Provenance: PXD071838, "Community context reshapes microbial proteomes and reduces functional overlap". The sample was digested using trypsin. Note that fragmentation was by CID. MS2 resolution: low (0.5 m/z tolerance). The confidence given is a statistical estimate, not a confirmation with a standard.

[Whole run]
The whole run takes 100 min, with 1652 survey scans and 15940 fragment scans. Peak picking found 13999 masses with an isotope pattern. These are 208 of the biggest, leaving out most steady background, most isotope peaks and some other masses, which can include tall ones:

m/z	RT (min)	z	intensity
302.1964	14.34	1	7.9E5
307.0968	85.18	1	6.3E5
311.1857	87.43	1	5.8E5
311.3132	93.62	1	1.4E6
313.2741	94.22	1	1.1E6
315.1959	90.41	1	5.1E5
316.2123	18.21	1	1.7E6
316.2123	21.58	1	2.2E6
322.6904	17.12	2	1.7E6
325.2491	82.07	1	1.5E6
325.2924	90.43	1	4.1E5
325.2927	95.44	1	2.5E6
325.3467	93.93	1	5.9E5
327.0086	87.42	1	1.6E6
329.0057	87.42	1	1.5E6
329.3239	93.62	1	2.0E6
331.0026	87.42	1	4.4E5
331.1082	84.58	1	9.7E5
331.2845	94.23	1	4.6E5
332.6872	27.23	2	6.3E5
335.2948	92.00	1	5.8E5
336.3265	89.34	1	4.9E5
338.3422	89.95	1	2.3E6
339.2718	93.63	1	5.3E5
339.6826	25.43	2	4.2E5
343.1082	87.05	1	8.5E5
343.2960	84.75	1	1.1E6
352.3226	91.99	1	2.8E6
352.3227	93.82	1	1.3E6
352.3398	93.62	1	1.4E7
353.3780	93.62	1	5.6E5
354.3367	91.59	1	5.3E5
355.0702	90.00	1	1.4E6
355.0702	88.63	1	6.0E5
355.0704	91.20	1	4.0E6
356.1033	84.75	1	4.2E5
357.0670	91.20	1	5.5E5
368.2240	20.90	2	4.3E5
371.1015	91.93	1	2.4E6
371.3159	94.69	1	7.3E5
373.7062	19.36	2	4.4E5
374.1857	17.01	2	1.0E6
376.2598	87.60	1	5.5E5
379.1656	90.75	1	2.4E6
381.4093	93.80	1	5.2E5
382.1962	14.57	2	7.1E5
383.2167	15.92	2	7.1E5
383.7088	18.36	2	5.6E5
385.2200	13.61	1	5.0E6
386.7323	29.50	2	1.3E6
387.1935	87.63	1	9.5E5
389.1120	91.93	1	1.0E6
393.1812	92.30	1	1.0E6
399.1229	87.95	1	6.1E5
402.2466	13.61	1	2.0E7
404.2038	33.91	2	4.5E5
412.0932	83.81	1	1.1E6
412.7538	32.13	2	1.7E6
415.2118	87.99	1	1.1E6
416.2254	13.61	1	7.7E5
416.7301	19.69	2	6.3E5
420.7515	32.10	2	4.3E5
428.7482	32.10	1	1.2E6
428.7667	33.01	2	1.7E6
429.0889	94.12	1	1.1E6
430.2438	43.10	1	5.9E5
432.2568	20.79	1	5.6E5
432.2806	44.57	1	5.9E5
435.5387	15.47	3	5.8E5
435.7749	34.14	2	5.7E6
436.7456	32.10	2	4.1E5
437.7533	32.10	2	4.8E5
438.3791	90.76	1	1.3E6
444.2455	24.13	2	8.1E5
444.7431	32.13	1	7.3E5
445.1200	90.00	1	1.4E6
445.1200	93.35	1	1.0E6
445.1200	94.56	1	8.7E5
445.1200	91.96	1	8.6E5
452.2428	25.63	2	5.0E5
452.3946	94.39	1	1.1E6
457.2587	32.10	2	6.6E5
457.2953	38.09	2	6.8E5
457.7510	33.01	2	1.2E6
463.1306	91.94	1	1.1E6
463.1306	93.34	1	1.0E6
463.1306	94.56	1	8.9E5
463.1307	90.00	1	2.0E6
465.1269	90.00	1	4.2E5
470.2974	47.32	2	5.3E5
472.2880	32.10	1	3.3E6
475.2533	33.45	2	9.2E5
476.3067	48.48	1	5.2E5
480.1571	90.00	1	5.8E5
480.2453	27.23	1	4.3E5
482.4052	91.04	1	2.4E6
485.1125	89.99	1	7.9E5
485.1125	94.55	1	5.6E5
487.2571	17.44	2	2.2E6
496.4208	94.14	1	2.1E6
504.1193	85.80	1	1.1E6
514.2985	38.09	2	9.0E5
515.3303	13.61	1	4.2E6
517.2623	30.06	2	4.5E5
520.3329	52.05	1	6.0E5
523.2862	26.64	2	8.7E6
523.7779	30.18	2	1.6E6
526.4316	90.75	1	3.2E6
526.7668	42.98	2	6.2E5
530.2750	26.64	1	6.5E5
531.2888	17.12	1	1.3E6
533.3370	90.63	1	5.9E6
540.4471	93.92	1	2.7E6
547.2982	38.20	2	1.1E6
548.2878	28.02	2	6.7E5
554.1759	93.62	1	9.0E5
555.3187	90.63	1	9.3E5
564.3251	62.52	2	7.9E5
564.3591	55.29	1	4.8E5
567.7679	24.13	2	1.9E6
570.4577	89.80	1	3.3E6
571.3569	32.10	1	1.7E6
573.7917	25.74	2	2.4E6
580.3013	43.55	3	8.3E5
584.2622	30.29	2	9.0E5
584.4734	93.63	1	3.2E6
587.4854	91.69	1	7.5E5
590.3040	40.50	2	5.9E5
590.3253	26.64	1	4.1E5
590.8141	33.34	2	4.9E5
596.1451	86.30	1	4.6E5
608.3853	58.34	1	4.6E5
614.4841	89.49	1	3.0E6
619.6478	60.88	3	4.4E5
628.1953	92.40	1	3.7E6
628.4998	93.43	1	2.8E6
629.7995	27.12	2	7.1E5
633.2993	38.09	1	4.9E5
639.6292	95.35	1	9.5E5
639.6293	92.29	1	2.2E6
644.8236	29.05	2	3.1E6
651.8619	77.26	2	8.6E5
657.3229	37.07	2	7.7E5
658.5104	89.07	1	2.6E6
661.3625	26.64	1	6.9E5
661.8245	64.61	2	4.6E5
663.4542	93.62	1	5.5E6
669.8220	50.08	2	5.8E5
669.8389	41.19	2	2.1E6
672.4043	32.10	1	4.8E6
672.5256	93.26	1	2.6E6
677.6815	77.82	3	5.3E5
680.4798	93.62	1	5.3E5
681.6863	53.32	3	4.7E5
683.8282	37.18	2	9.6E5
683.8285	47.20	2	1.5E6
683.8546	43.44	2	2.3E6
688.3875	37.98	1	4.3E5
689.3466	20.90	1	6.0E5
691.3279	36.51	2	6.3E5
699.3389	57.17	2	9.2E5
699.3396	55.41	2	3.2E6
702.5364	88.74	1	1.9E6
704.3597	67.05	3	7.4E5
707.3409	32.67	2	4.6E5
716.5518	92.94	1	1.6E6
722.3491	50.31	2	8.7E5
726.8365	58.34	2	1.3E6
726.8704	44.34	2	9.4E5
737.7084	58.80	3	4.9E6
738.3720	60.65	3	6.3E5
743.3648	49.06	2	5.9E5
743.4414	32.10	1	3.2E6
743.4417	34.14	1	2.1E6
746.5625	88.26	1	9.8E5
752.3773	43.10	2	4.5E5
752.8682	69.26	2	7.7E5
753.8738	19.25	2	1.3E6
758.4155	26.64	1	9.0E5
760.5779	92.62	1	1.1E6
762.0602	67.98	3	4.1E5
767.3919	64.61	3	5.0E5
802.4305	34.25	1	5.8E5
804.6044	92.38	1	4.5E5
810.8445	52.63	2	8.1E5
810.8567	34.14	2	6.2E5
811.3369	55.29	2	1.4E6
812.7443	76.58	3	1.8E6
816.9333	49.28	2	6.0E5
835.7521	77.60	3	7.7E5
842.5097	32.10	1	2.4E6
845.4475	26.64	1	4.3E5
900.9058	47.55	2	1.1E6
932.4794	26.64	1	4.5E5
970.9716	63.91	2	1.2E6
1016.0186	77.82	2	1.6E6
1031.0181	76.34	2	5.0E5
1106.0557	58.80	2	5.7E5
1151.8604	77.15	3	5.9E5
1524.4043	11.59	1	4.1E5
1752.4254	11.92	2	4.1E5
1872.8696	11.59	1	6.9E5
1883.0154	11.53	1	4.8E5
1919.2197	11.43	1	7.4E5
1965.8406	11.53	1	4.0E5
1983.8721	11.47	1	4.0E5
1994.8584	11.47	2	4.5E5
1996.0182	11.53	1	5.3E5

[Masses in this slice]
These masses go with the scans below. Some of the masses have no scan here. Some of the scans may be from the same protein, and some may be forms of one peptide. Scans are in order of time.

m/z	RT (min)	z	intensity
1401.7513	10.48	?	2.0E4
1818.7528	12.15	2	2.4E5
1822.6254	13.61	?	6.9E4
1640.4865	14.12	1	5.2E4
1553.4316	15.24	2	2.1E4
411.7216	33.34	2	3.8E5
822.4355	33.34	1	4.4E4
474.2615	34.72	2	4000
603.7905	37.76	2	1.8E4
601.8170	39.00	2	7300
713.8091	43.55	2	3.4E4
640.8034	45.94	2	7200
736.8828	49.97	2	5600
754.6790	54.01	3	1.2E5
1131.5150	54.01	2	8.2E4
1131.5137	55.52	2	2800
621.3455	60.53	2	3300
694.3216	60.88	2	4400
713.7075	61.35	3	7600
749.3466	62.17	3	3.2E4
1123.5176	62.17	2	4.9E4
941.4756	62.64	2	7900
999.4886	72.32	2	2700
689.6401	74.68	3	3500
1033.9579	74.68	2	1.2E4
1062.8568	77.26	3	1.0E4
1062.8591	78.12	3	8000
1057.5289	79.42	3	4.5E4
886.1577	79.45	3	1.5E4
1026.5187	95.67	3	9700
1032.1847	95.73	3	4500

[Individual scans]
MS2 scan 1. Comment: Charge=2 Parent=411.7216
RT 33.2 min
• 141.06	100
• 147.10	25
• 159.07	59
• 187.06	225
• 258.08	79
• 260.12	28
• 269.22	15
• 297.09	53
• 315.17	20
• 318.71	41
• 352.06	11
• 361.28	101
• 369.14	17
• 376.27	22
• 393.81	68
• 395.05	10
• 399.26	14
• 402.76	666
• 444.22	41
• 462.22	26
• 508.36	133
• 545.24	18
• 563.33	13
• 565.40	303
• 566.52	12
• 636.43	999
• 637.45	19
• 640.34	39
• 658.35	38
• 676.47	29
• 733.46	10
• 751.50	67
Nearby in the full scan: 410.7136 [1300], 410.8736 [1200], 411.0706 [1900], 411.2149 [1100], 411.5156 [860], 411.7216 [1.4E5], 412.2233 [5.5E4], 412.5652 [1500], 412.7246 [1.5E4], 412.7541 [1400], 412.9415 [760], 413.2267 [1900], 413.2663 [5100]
ID: ADAGFTIK, 0.99
Matched peaks: 636.43 [y6], 402.76 [p-H2O++], 565.40 [y5], 187.06 [b2], 508.36 [y4], 361.28 [y3], 258.08 [b3], 751.50 [y7], 159.07 [a2], 297.09 [b4-H2O], 444.22 [b5-H2O], 318.71 [y6++], 658.35 [b7-H2O], 676.47 [b7], 260.12 [y2], 462.22 [b5], 147.10 [y1], 376.27 [y7++], 315.17 [b4], 637.45 [y6 iso1], 545.24 [b6-H2O], 563.33 [b6], 566.52 [y5 iso1], 733.46 [y7-H2O]

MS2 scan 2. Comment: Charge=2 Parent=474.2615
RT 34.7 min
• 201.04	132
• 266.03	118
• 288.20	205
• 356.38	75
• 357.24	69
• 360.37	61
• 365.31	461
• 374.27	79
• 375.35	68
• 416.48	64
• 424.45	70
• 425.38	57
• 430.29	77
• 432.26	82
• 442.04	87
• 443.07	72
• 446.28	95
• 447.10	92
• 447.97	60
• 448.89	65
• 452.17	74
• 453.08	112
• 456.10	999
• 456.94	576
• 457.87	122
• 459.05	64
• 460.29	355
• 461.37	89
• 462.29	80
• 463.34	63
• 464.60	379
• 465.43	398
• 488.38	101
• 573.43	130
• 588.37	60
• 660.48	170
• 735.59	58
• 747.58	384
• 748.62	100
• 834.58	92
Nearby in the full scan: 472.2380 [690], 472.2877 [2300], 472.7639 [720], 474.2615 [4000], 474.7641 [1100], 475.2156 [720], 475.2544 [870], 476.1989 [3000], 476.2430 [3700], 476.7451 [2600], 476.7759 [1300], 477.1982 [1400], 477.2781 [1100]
ID: ISSSLGDIR, 0.99
Matched peaks: 465.43 [p-H2O++], 747.58 [y7], 460.29 [y4], 288.20 [b3 or y2], 660.48 [y6 or b7], 201.04 [b2], 573.43 [y5], 488.38 [b5], 748.62 [y7 iso1], 834.58 [y8], 461.37 [y4 iso1], 374.27 [y7++]

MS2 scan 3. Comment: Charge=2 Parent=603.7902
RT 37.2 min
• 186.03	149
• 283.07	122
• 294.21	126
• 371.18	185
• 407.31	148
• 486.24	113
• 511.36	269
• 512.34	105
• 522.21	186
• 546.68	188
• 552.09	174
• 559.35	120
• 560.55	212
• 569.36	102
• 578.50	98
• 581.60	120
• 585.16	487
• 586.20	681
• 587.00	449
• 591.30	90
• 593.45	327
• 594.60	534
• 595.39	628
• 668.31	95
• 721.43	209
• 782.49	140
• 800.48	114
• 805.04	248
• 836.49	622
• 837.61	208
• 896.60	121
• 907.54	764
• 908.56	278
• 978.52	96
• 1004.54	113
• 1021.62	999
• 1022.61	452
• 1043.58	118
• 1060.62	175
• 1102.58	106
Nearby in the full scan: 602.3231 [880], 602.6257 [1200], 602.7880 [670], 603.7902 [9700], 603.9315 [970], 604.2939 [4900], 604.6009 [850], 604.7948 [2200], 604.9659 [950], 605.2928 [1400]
ID: NANADQADLFK, 0.99
Matched peaks: 1021.62 [y9], 907.54 [y8], 836.49 [y7], 594.60 [p-H2O++], 1022.61 [y9 iso1], 593.45 [y5], 908.56 [y8 iso1], 511.36 [y9++], 721.43 [y6], 837.61 [y7 iso1], 522.21 [y4], 371.18 [b4], 1060.62 [b10], 186.03 [b2], 407.31 [y3], 294.21 [y2], 283.07 [b3-NH3], 1043.58 [b10-NH3], 800.48 [b8], 486.24 [b5], 1004.54 [y9-NH3], 668.31 [b7-NH3]

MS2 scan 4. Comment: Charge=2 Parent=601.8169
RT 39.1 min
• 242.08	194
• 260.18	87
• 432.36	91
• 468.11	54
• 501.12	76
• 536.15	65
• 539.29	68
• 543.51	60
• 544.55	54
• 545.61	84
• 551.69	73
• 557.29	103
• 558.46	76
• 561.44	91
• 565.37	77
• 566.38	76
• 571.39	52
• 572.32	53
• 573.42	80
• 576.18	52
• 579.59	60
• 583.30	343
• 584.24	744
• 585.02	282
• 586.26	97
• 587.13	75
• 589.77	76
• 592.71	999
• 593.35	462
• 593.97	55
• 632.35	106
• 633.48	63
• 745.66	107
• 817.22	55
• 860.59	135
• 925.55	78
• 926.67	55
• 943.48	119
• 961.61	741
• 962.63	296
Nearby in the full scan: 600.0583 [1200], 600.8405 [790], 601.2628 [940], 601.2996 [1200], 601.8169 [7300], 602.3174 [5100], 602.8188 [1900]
ID: LQTDLAEGDIK, 0.99
Matched peaks: 592.71 [p-H2O++], 961.61 [y9], 962.63 [y9 iso1], 242.08 [b2], 860.59 [y8], 943.48 [b9], 745.66 [y7], 632.35 [y6], 432.36 [y4], 561.44 [y5], 260.18 [y2], 545.61 [y10++], 925.55 [b9-H2O], 926.67 [b9-H2O iso1], 571.39 [b5]

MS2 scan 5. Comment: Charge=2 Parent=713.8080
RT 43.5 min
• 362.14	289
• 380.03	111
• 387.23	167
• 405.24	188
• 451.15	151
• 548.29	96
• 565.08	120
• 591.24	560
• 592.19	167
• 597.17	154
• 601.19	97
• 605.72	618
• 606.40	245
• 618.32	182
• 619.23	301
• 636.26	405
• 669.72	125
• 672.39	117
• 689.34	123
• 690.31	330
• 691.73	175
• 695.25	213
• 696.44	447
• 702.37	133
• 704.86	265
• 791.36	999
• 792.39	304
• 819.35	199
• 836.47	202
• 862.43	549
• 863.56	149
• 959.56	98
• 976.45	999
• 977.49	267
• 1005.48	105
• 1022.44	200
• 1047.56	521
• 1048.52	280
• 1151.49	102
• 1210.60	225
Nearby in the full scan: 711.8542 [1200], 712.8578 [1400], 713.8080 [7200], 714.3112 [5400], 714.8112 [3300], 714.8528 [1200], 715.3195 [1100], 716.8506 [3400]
ID: DTYANAAEWEEK, 0.99
Matched peaks: 791.36 [y6], 976.45 [y8], 605.72 [y10++], 591.24 [y4], 862.43 [y7], 1047.56 [y9], 636.26 [b6], 690.31 [b7-NH3], 792.39 [y6 iso1], 619.23 [b6-NH3], 362.14 [b3-H2O], 1048.52 [y9 iso1], 977.49 [y8 iso1], 704.86 [p-H2O++], 1210.60 [y10], 836.47 [b8], 1022.44 [b9], 819.35 [b8-NH3], 405.24 [y3], 618.32 [b6-H2O], 592.19 [y4 iso1], 387.23 [y3-H2O or y6-H2O++], 451.15 [b4], 863.56 [y7 iso1], 702.37 [y5-H2O], 689.34 [b7-H2O], 380.03 [b3], 1005.48 [b9-NH3], 1151.49 [b10], 548.29 [b5-NH3]

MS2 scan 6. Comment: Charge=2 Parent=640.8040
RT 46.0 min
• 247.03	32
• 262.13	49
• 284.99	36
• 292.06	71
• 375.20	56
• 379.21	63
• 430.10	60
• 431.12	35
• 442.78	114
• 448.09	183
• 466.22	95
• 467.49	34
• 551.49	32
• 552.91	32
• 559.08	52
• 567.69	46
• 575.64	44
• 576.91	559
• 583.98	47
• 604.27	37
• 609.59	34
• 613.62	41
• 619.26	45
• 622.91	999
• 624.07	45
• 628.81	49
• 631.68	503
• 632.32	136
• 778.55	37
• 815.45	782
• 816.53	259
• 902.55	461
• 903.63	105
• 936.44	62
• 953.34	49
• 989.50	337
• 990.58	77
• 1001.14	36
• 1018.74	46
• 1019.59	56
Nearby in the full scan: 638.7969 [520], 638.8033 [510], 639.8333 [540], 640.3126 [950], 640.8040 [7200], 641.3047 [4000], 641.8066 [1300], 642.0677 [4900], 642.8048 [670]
ID: GAYSSPDDILDK, 0.99
Matched peaks: 815.45 [y7], 576.91 [y10++], 631.68 [p-H2O++], 902.55 [y8], 989.50 [y9], 816.53 [y7 iso1], 448.09 [b5-H2O], 442.78 [y8-H2O++], 903.63 [y8 iso1], 466.22 [b5], 990.58 [y9 iso1], 292.06 [b3], 379.21 [b4], 375.20 [y3], 1019.59 [b10], 262.13 [y2]

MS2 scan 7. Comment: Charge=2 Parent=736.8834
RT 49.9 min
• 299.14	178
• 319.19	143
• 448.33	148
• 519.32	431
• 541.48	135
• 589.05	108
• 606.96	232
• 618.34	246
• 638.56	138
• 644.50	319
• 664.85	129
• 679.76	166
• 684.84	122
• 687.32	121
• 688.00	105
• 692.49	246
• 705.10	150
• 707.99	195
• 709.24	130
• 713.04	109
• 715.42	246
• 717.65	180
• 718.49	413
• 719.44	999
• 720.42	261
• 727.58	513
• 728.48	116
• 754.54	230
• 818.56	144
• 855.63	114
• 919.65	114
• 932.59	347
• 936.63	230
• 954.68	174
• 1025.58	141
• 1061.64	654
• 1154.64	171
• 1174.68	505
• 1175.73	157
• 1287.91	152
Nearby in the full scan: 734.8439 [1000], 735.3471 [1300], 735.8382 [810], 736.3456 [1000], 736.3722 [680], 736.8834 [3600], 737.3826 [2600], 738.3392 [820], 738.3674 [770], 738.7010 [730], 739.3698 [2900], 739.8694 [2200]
ID: NALLENVTVAEDGK, 0.99
Matched peaks: 719.44 [y7], 1061.64 [y10], 727.58 [p-H2O++], 1174.68 [y11], 519.32 [y5], 932.59 [y9], 644.50 [y12++], 720.42 [y7 iso1], 618.34 [y6], 936.63 [b9-H2O], 754.54 [b7], 299.14 [b3], 954.68 [b9], 1154.64 [b11], 1175.73 [y11 iso1], 1287.91 [y12], 448.33 [y4], 818.56 [y8], 319.19 [y3], 1025.58 [b10], 541.48 [b5], 855.63 [b8]

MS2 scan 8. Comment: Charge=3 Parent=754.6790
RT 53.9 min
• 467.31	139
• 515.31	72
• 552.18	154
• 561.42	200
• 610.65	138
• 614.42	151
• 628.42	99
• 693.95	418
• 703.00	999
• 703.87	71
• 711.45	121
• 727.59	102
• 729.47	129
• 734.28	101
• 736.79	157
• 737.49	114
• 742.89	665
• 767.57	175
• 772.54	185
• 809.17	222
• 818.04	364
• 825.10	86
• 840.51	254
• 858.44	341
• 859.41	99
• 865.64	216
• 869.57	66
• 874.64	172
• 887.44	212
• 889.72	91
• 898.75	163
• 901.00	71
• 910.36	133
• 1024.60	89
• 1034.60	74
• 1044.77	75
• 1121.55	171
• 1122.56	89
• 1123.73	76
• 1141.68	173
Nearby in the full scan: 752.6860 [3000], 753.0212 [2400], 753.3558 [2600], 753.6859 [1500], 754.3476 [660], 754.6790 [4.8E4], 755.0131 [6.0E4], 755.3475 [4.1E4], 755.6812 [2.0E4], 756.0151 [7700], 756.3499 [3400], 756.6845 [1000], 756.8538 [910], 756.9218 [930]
ID: VADGTALTEPSVSM[Oxidation]DGTFYER, 0.99
Matched peaks: 703.00 [y12++], 693.95 [y12-H2O++], 818.04 [y14++], 858.44 [b9], 840.51 [b9-H2O], 865.64 [y15-H2O++], 887.44 [y7], 561.42 [y9++], 772.54 [y6], 767.57 [y13++], 1141.68 [b12], 874.64 [y15++], 1121.55 [y9], 898.75 [b18++], 614.42 [y4], 467.31 [y3], 910.36 [y16++], 729.47 [b8], 711.45 [b8-H2O], 859.41 [b9 iso1], 628.42 [b7], 889.72 [b18-H2O++], 1122.56 [y9 iso1], 1024.60 [b11-H2O], 825.10 [b17++], 1044.77 [b20++], 1034.60 [y8], 515.31 [b6], 901.00 [y16-H2O++], 869.57 [y7-H2O]

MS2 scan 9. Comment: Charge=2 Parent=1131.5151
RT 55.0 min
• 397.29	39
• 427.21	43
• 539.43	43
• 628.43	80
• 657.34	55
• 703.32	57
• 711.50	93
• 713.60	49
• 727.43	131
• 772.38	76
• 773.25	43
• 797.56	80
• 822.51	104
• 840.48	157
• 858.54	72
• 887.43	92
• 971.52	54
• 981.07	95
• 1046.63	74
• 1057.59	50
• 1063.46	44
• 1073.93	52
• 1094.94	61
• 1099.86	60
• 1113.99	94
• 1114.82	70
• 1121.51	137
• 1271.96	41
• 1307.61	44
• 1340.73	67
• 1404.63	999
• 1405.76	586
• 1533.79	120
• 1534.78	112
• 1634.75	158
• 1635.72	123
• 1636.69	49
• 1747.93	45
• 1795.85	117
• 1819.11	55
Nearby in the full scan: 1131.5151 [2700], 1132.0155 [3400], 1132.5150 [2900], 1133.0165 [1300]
Same neutral mass as scan 8, at another charge. Shared peaks include scan 8's b7, b9, y6, y7 and y9.
ID: VADGTALTEPSVSM[Oxidation]DGTFYER, 0.99
Matched peaks: 1404.63 [y12], 1405.76 [y12 iso1], 1634.75 [y14], 840.48 [b9-H2O], 1121.51 [y9], 1635.72 [y14 iso1], 1533.79 [y13], 1795.85 [b18], 1534.78 [y13 iso1], 711.50 [b8-H2O], 887.43 [y7], 628.43 [b7], 772.38 [y6], 1046.63 [y19++], 858.54 [b9], 1747.93 [y15], 1307.61 [y11], 427.21 [b5-NH3], 773.25 [y6 iso1]

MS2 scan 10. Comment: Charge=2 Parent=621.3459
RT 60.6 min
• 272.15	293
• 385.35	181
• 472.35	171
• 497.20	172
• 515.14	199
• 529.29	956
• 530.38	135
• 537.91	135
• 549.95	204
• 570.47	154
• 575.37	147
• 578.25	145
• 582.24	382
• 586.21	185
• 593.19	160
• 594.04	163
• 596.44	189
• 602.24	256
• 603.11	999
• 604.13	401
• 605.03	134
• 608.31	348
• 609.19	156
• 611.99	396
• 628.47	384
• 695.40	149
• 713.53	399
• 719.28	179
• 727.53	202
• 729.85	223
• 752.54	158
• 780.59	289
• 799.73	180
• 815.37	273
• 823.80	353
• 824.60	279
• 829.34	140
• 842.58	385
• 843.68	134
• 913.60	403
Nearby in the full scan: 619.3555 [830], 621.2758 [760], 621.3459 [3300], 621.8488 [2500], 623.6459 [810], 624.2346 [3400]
ID: TGGLADVVGSLPR, 0.99
Matched peaks: 529.29 [y5], 913.60 [y9], 713.53 [b8], 842.58 [y8], 628.47 [y6], 272.15 [y2], 727.53 [y7], 596.44 [b7-H2O], 385.35 [y3], 472.35 [y4], 752.54 [b9-H2O], 695.40 [b8-H2O], 530.38 [y5 iso1], 843.68 [y8 iso1]

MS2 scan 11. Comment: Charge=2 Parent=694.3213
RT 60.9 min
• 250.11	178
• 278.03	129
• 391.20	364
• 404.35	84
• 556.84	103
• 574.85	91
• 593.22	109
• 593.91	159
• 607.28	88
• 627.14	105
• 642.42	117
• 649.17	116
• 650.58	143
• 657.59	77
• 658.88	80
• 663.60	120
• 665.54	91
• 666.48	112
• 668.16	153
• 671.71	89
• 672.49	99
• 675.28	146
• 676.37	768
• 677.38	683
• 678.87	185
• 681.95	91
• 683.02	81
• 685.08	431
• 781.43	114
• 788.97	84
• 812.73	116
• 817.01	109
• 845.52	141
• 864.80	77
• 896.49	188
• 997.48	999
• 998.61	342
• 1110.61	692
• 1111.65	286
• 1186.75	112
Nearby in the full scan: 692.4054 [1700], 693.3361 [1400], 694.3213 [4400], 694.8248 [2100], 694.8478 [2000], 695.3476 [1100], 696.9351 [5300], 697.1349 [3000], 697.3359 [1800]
ID: NYLTDDDFLGSK, 0.90
Matched peaks: 997.48 [y9], 1110.61 [y10], 685.08 [p-H2O++], 391.20 [b3], 998.61 [y9 iso1], 1111.65 [y10 iso1], 896.49 [y8], 250.11 [a2], 278.03 [b2], 781.43 [y7], 666.48 [y6], 607.28 [b5], 404.35 [y4]

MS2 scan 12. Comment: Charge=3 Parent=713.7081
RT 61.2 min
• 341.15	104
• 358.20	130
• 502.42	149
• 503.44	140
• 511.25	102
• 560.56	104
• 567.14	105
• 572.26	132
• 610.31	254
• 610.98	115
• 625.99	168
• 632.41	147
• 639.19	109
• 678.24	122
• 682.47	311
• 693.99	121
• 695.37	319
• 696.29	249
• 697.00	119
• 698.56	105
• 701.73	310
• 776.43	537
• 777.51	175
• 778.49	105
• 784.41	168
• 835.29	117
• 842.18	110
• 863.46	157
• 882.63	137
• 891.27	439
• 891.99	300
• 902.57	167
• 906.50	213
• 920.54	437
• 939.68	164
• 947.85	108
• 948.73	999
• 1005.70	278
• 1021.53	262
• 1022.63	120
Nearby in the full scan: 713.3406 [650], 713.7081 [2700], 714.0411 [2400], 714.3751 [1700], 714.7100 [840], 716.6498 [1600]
ID: VQHLIDAEVITGSGFDVNPK, 0.99
Matched peaks: 948.73 [b18++], 776.43 [y7], 891.27 [b17++], 920.54 [y9], 1005.70 [b9], 1021.53 [y10], 610.31 [b11++], 906.50 [b8], 784.41 [b15++], 939.68 [b18-H2O++], 863.46 [y8], 502.42 [y10-H2O++], 882.63 [b17-H2O++], 572.26 [y5], 358.20 [y3], 1022.63 [y10 iso1], 842.18 [b16++], 639.19 [b12++], 511.25 [y10++]

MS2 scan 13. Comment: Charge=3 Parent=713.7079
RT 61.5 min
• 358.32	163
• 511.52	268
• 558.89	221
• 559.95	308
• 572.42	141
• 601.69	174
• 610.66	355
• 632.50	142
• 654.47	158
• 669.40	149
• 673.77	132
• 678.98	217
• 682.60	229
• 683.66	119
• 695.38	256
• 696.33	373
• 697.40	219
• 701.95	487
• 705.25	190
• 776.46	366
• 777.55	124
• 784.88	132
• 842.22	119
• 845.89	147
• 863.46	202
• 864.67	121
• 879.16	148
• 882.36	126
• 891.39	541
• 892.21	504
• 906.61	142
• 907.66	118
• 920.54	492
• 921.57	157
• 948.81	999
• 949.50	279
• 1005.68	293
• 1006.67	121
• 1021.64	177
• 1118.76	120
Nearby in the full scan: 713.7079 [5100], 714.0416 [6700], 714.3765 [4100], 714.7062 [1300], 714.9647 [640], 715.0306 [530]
The same precursor as scan 12 and at about the same time. Recurring here: that scan's b18++, y3, y5, y7, y8, y9, y10 and y10++.
ID: VQHLIDAEVITGSGFDVNPK, 0.99
Matched peaks: 948.81 [b18++], 891.39 [b17++], 920.54 [y9], 701.95 [b14-H2O++], 776.46 [y7], 610.66 [b11++], 559.95 [b10++], 1005.68 [b9], 511.52 [y10++], 682.60 [b13++], 558.89 [y11-H2O++], 863.46 [y8], 1021.64 [y10], 358.32 [y3], 921.57 [y9 iso1], 879.16 [y17-H2O++], 906.61 [b8], 572.42 [y5], 784.88 [b15++], 1006.67 [b9 iso1], 1118.76 [b10], 842.22 [b16++]

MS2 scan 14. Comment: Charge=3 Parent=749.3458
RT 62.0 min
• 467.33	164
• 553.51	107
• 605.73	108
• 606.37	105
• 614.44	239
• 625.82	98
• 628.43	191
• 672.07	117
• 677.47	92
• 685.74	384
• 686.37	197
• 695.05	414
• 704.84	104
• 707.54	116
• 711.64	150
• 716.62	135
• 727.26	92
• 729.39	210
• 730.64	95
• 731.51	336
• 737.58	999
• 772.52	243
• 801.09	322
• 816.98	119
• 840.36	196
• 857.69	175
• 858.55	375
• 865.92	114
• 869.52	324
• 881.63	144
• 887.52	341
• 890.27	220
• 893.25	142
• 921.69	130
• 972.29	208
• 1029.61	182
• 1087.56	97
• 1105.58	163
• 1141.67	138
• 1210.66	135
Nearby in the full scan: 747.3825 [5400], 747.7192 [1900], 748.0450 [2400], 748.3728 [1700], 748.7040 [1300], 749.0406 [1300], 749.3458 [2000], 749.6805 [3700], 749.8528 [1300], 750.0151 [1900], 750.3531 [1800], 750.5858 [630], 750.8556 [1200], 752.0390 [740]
Against scan 8, the neutral mass is about 16.00 Da lighter. Shared peaks include scan 8's b7, b8, b9, b12, y3, y4, y6 and y7. Shifted by that mass, divided by the ion's charge: scan 8's b17++ to 816.98, y9 to 1105.58, y9++ to 553.51, y12++ to 695.05.
ID: VADGTALTEPSVSMDGTFYER, 0.90
Matched peaks: 695.05 [y12++], 858.55 [b9], 887.52 [y7], 869.52 [y7-H2O], 801.09 [y14-H2O++], 772.52 [y6], 614.44 [y4], 729.39 [b8], 972.29 [b19++ or y18-H2O++], 628.43 [b7], 1029.61 [y19-H2O++], 857.69 [y15-H2O++], 467.33 [y3], 1105.58 [y9], 881.63 [b18-H2O++], 1141.67 [b12], 1210.66 [b13-H2O], 816.98 [b17++], 553.51 [y9++], 1087.56 [y9-H2O]

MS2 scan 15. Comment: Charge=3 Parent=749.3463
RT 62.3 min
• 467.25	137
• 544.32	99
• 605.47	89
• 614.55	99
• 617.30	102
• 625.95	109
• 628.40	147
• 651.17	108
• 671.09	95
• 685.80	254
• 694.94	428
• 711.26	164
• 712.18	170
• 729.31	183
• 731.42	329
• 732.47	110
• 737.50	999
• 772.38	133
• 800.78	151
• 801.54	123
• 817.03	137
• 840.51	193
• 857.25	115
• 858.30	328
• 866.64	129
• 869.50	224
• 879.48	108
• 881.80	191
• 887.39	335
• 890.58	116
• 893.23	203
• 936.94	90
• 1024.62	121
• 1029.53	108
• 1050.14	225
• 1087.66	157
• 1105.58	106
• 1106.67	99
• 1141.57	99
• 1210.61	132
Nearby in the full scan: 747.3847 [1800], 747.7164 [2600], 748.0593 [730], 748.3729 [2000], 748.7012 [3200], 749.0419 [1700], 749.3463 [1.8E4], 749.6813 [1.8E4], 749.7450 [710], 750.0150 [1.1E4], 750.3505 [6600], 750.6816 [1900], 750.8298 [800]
The same precursor as scan 14 and at about the same time. Recurring here: that scan's b9, b12, b17++, y3, y6, y7, y9 and y12++.
ID: VADGTALTEPSVSMDGTFYER, 0.90
Matched peaks: 737.50 [b15++], 694.94 [y12++], 887.39 [y7], 858.30 [b9], 840.51 [b9-H2O], 628.40 [b7], 817.03 [b17++], 467.25 [y3], 772.38 [y6], 1210.61 [b13-H2O], 866.64 [y15++], 890.58 [b18++], 1105.58 [y9], 1141.57 [b12]

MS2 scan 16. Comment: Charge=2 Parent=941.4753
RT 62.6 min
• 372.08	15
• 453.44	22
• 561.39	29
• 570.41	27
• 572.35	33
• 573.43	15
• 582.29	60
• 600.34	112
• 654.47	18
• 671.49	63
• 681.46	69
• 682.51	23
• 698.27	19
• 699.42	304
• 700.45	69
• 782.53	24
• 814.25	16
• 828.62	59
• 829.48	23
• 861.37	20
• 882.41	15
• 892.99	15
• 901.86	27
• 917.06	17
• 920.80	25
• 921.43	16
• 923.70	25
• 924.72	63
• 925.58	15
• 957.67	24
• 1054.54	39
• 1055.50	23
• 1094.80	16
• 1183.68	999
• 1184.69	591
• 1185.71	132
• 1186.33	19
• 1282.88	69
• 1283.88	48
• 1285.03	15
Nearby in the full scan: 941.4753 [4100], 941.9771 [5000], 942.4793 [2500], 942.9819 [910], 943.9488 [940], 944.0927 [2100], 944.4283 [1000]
ID: EVEELVPEEPAVLGESR, 0.90
Matched peaks: 1183.68 [y11], 1184.69 [y11 iso1], 699.42 [b6], 600.34 [b5], 1282.88 [y12], 700.45 [b6 iso1], 681.46 [b6-H2O], 671.49 [a6], 582.29 [b5-H2O], 828.62 [y8], 1283.88 [y12 iso1], 1054.54 [b9], 572.35 [a5], 561.39 [y5], 957.67 [y9], 682.51 [b6-H2O iso1], 829.48 [y8 iso1], 1055.50 [b9 iso1]

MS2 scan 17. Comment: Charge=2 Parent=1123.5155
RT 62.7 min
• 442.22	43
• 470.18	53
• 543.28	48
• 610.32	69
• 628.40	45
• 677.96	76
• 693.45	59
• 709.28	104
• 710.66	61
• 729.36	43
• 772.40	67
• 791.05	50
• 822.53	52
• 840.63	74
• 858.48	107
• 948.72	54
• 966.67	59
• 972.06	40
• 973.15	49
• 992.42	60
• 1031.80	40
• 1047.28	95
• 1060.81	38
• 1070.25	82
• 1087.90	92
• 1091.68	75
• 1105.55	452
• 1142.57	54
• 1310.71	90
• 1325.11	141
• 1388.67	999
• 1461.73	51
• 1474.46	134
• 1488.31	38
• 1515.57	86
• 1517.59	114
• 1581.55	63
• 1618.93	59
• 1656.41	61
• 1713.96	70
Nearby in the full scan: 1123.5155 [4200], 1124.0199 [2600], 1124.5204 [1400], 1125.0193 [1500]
The same neutral mass as scan 15, at another charge and at about the same time. The peaks in common include scan 15's b7, b9, y6 and y9.
ID: VADGTALTEPSVSMDGTFYER, 0.90
Matched peaks: 1388.67 [y12], 1105.55 [y9], 1517.59 [y13], 858.48 [b9], 1713.96 [y15-H2O], 610.32 [b7-H2O], 772.40 [y6], 628.40 [b7], 729.36 [b8]

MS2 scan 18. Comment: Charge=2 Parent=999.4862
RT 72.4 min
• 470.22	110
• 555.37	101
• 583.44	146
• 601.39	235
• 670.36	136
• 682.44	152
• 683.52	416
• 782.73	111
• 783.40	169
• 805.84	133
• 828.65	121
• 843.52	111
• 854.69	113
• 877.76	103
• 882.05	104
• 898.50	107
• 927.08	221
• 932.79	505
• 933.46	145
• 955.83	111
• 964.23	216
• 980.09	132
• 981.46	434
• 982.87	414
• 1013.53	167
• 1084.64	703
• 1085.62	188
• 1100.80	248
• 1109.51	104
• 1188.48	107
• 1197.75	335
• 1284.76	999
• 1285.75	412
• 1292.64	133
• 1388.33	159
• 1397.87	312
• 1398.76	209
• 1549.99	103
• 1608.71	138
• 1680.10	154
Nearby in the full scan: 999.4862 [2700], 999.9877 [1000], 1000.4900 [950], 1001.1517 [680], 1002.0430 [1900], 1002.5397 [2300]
ID: LTESGILSIADESFSEGSR, 0.90
Matched peaks: 1284.76 [y12], 1084.64 [y10], 1285.75 [y12 iso1], 1197.75 [y11], 1397.87 [y13], 1100.80 [b11], 601.39 [b6], 1398.76 [y13 iso1], 1085.62 [y10 iso1], 1013.53 [y9], 1680.10 [b16], 682.44 [y6], 583.44 [b6-H2O], 898.50 [y8], 1549.99 [y15-H2O]

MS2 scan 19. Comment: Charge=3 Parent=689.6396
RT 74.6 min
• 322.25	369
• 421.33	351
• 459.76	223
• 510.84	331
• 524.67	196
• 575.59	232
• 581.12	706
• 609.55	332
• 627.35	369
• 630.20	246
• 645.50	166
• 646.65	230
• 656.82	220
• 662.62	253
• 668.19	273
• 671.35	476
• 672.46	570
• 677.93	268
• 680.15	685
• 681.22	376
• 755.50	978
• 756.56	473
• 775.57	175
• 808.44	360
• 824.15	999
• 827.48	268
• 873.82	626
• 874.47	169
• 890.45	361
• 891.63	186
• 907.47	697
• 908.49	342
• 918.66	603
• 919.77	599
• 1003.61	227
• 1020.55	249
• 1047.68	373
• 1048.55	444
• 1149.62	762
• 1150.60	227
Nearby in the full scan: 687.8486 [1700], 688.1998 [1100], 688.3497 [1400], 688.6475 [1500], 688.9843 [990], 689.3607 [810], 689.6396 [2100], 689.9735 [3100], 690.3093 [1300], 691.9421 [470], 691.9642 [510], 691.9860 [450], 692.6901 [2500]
ID: NDGDYDQVIEYGNYVFR, 0.99
Matched peaks: 824.15 [b14++], 755.50 [y6], 1149.62 [b10], 581.12 [y9++], 907.47 [b8], 873.82 [b15++], 918.66 [y7], 756.56 [y6 iso1], 1047.68 [y8], 322.25 [y2], 808.44 [b7], 421.33 [y3], 908.49 [b8 iso1], 510.84 [b9++], 1020.55 [b9], 630.20 [y10++], 575.59 [b10++], 1150.60 [b10 iso1], 459.76 [y7++], 656.82 [b11++], 524.67 [y8++]

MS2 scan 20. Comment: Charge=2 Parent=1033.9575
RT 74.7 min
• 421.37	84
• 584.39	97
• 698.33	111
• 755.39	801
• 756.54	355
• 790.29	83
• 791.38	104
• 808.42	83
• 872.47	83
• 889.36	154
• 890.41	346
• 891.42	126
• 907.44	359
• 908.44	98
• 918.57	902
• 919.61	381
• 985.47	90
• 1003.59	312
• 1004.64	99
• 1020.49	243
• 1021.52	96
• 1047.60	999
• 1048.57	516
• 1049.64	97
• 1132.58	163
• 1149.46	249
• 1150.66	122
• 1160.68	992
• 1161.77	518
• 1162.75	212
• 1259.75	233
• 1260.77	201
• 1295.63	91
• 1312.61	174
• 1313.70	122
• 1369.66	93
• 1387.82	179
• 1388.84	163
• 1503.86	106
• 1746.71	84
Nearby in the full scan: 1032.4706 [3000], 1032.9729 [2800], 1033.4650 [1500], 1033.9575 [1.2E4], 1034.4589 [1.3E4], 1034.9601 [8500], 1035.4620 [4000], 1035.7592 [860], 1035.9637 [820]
The same neutral mass as scan 19, in a different charge state and at about the same time. Shared peaks include that scan's b7, b8, b9, b10, y3, y6, y7 and y8.
ID: NDGDYDQVIEYGNYVFR, 0.99
Matched peaks: 1047.60 [y8], 1160.68 [y9], 918.57 [y7], 755.39 [y6], 1161.77 [y9 iso1], 1048.57 [y8 iso1], 919.61 [y7 iso1], 907.44 [b8], 756.54 [y6 iso1], 890.41 [b8-NH3], 1149.46 [b10], 1020.49 [b9], 1259.75 [y10], 1260.77 [y10 iso1], 1387.82 [y11], 1312.61 [b11], 1388.84 [y11 iso1], 1132.58 [b10-NH3], 889.36 [b8-H2O], 891.42 [b8-NH3 iso1], 1313.70 [b11 iso1], 1150.66 [b10 iso1], 698.33 [y5], 791.38 [b7-NH3], 908.44 [b8 iso1], 584.39 [y4], 1021.52 [b9 iso1], 1369.66 [b12], 1295.63 [b11-NH3], 421.37 [y3], 808.42 [b7], 790.29 [b7-H2O]

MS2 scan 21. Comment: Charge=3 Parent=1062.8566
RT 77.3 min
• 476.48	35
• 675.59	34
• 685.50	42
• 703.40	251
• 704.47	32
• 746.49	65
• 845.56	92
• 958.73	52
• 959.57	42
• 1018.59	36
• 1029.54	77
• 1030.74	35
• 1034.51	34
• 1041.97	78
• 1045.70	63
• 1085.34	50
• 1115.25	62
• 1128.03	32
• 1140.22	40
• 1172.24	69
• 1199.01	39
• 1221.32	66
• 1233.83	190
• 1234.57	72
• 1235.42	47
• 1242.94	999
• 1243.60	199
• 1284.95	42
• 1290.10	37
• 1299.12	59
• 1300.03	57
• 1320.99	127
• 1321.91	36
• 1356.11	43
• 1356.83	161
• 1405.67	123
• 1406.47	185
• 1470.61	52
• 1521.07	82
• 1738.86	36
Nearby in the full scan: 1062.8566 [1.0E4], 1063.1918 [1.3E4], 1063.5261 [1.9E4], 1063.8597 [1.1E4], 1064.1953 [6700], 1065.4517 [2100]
ID: AVAGGYAIPAFNFNTM[Oxidation]EQMQAIVQAAVETK, 0.45; alternatively AVAGGYAIPAFNFNTMEQM[Oxidation]QAIVQAAVETK, 0.45
The doubt is over which residue is modified.
Matched peaks under the best match: 1242.94 [y22++], 703.40 [b8], 1233.83 [y22-H2O++], 1320.99 [b25++], 1405.67 [b27++], 845.56 [y8], 1521.07 [b29++], 1029.54 [y10], 1221.32 [b23++], 746.49 [y7], 1115.25 [b21++], 1299.12 [y23++], 958.73 [y9], 1085.34 [y19++], 685.50 [b8-H2O], 1018.59 [b11], 1030.74 [y10 iso1], 476.48 [y4], 704.47 [b8 iso1]

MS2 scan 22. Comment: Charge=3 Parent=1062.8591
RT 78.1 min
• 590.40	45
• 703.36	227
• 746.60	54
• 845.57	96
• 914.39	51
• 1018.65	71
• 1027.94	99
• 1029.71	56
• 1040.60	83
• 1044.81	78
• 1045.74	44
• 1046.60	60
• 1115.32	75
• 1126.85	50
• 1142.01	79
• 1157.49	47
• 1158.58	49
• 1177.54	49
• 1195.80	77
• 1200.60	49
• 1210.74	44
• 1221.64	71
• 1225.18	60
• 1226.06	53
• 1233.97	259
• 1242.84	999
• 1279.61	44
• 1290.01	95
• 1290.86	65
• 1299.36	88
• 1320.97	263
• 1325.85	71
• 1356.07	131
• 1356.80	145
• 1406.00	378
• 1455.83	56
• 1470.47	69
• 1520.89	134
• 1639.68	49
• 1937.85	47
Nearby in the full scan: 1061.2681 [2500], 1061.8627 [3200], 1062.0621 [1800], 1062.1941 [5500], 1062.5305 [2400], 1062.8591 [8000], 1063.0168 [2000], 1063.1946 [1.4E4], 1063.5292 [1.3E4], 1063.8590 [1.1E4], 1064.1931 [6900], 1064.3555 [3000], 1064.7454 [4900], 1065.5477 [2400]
ID: AVAGGYAIPAFNFNTMEQM[Oxidation]QAIVQAAVETK, 0.45; alternatively AVAGGYAIPAFNFNTM[Oxidation]EQMQAIVQAAVETK, 0.45
The doubt is over which residue is modified.
Matched peaks under the best match: 1242.84 [y22++], 1406.00 [b27++], 1320.97 [b25++], 1233.97 [y22-H2O++ or y22-NH3++], 703.36 [b8], 1520.89 [b29++], 1356.07 [b26++], 1027.94 [y18++], 845.57 [y8], 1299.36 [y23++], 1115.32 [b21++], 1018.65 [b11], 1325.85 [y24-H2O++], 1470.47 [b28++], 1029.71 [y10], 746.60 [y7], 1158.58 [y20++], 590.40 [b7], 1279.61 [b13]

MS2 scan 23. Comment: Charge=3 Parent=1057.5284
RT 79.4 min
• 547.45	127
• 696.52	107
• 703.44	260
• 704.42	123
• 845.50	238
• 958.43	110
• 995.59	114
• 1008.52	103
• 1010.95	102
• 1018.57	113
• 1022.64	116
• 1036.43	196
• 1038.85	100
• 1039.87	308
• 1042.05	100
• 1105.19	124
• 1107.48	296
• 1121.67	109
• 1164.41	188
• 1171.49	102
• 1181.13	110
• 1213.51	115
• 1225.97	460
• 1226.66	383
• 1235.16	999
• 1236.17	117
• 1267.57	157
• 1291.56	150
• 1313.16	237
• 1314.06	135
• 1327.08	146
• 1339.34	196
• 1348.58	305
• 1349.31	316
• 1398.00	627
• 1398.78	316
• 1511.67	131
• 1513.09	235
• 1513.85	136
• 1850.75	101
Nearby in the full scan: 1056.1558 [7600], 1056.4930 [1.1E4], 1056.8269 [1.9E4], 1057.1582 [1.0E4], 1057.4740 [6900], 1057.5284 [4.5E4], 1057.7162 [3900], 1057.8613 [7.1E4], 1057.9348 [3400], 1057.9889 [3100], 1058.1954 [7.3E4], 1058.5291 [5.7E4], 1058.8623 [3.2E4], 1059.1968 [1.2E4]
ID: AVAGGYAIPAFNFNTMEQMQAIVQAAVETK, 0.60
Matched peaks: 1398.00 [b27++], 1348.58 [b26++], 1107.48 [b21++], 703.44 [b8], 845.50 [y8], 1513.09 [b29++], 1339.34 [b26-H2O++], 1291.56 [y23++], 1327.08 [y24++], 547.45 [y5], 704.42 [b8 iso1], 1213.51 [b23++], 1018.57 [b11], 958.43 [y9]

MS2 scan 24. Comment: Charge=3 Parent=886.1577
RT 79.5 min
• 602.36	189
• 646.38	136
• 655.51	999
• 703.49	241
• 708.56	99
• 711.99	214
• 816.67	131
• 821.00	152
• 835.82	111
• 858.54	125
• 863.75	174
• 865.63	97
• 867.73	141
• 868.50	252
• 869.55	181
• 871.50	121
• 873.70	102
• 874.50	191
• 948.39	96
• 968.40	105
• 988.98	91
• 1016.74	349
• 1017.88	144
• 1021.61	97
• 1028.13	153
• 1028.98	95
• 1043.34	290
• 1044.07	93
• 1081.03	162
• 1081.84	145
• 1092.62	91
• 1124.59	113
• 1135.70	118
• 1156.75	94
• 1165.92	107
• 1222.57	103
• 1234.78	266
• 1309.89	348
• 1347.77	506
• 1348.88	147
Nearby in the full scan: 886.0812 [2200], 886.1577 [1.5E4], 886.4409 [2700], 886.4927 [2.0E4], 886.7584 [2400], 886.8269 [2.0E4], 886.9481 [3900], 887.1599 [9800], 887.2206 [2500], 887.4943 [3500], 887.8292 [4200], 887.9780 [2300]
ID: NVIFLSADAFGVLPPVSILTPEQTK, 0.90
Matched peaks: 655.51 [y12++], 1347.77 [b13], 1016.74 [y9], 1309.89 [y12], 1234.78 [b12], 703.49 [y6], 711.99 [y13++], 602.36 [y5], 863.75 [y16++], 1028.13 [b20++], 821.00 [b16++], 1348.88 [b13 iso1], 1017.88 [y9 iso1], 816.67 [y7], 1135.70 [b11], 1165.92 [y22++], 1222.57 [y23++]

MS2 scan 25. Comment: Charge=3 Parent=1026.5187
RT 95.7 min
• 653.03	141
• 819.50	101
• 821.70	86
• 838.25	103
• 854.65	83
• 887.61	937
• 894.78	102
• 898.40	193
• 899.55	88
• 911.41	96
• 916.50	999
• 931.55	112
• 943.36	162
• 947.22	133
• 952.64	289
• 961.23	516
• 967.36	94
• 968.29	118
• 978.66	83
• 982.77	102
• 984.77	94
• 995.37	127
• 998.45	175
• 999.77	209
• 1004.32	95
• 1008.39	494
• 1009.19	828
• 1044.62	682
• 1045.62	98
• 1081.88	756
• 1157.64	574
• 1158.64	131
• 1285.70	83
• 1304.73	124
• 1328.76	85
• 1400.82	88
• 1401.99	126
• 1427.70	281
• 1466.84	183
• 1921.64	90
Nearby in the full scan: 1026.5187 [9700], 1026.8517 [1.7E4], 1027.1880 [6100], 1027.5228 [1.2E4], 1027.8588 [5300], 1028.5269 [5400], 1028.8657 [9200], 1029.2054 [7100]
ID: FIVEVAWQAHFVTNMFIQPTAEELEK, 0.90
Matched peaks: 916.50 [y8], 887.61 [b15++], 1081.88 [b18++], 1044.62 [b9 or y9], 1157.64 [y10], 961.23 [b16++], 1427.70 [b12], 898.40 [y8-H2O], 653.03 [y11++], 1158.64 [y10 iso1], 1401.99 [b24++], 1304.73 [y11], 819.50 [y7], 899.55 [y8-H2O iso1], 1328.76 [b11]

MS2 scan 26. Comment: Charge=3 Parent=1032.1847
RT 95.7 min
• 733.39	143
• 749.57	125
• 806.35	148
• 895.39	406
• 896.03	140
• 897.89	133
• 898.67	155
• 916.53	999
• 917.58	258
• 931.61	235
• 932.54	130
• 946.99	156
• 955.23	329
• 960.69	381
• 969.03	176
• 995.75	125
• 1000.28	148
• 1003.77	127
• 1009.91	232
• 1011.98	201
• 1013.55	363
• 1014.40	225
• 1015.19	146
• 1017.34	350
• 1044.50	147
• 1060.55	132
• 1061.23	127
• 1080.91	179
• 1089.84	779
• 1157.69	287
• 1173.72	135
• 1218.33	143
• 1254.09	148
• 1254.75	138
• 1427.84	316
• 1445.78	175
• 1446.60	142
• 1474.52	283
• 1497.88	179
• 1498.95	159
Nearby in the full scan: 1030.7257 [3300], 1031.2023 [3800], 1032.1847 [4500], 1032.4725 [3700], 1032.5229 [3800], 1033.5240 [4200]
ID: FIVEVAWQAHFVTNM[Oxidation]FIQPTAEELEK as its M+1 isotope, 0.85
Matched peaks: 916.53 [y8], 1089.84 [b18++], 895.39 [b15++], 1427.84 [b12], 1157.69 [y10], 1474.52 [b25++], 917.58 [y8 iso1], 969.03 [b16++], 1254.09 [y21++], 1044.50 [y9 or b9], 1218.33 [y20++], 1061.23 [y18++]

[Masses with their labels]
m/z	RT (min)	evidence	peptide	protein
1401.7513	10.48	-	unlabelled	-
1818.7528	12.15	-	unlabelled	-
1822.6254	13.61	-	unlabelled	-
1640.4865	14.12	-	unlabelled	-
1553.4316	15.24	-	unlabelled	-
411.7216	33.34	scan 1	ADAGFTIK	MBG domain-containing protein (A0A1M6GV77)
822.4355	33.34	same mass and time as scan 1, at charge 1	ADAGFTIK	MBG domain-containing protein (A0A1M6GV77)
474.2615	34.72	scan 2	ISSSLGDIR	DUF5717 domain-containing protein (A0A1M5YGZ5)
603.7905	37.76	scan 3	NANADQADLFK	Peptidase M16C associated domain-containing protein (A0A1M5ZJ45)
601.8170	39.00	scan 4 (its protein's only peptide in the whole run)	LQTDLAEGDIK	ftsH (rests on one peptide)
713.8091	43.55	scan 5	DTYANAAEWEEK	pckA
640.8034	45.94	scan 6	GAYSSPDDILDK	Peptidase M16C associated domain-containing protein (A0A1M5ZJ45)
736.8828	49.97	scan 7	NALLENVTVAEDGK	pckA
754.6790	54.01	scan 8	VADGTALTEPSVSM[Oxidation]DGTFYER	MBG domain-containing protein (A0A1M6GV77)
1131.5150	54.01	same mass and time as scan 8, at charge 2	VADGTALTEPSVSM[Oxidation]DGTFYER	MBG domain-containing protein (A0A1M6GV77)
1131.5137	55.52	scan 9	VADGTALTEPSVSM[Oxidation]DGTFYER	MBG domain-containing protein (A0A1M6GV77)
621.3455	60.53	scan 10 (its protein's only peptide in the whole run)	TGGLADVVGSLPR	glgA (rests on one peptide)
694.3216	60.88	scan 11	NYLTDDDFLGSK	DUF5717 domain-containing protein (A0A1M5YGZ5)
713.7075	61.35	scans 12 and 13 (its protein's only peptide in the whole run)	VQHLIDAEVITGSGFDVNPK	Transcriptional regulator (A0AA37I0R4) (rests on one peptide)
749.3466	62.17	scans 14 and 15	VADGTALTEPSVSMDGTFYER	MBG domain-containing protein (A0A1M6GV77)
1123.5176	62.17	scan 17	VADGTALTEPSVSMDGTFYER	MBG domain-containing protein (A0A1M6GV77)
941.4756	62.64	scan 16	EVEELVPEEPAVLGESR	MBG domain-containing protein (A0A1M6GV77)
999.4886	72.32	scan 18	LTESGILSIADESFSEGSR	DUF5717 domain-containing protein (A0A1M5YGZ5)
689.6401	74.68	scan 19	NDGDYDQVIEYGNYVFR	MBG domain-containing protein (A0A1M6GV77)
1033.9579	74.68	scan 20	NDGDYDQVIEYGNYVFR	MBG domain-containing protein (A0A1M6GV77)
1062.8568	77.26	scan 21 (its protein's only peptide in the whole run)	AVAGGYAIPAFNFNTM[Oxidation]EQMQAIVQAAVETK (site uncertain)	fructose-bisphosphate aldolase (A0A1H5WZJ4) (rests on one peptide)
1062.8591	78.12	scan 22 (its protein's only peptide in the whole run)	AVAGGYAIPAFNFNTMEQM[Oxidation]QAIVQAAVETK (site uncertain)	fructose-bisphosphate aldolase (A0A1H5WZJ4) (rests on one peptide)
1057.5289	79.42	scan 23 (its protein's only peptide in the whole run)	AVAGGYAIPAFNFNTMEQMQAIVQAAVETK (uncertain)	fructose-bisphosphate aldolase (A0A1H5WZJ4), if the peptide is right (rests on one peptide)
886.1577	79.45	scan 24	NVIFLSADAFGVLPPVSILTPEQTK	pckA
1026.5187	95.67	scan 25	FIVEVAWQAHFVTNMFIQPTAEELEK	pckA
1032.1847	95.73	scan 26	FIVEVAWQAHFVTNM[Oxidation]FIQPTAEELEK as its M+1 isotope	pckA

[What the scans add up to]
- Scans 1, 8, 9, 14, 15, 16, 17, 19 and 20: 4 peptides of MBG domain-containing protein (SAMN02745229_04142, A0A1M6GV77, Butyrivibrio fibrisolvens). These scans cover residues 134-141, 217-237, 304-320 and 374-390 of its 427 residues.
- Scans 2, 11 and 18: 3 peptides of DUF5717 domain-containing protein (SAMN02745229_01476, A0A1M5YGZ5, Butyrivibrio fibrisolvens). These scans cover residues 117-125, 239-250 and 1175-1193 of its 1236 residues.
- Scans 3 and 6: 2 peptides of Peptidase M16C associated domain-containing protein (SAMN02745229_02313, A0A1M5ZJ45, Butyrivibrio fibrisolvens). These scans cover residues 167-178 and 351-361 of its 972 residues.
- Scans 5, 7, 24, 25 and 26: 4 peptides of Phosphoenolpyruvate carboxykinase (ATP) (pckA, A0AA37I5L6, Xylanibacter ruminicola). These scans cover residues 130-155, 301-314, 353-377 and 495-506 of its 537 residues.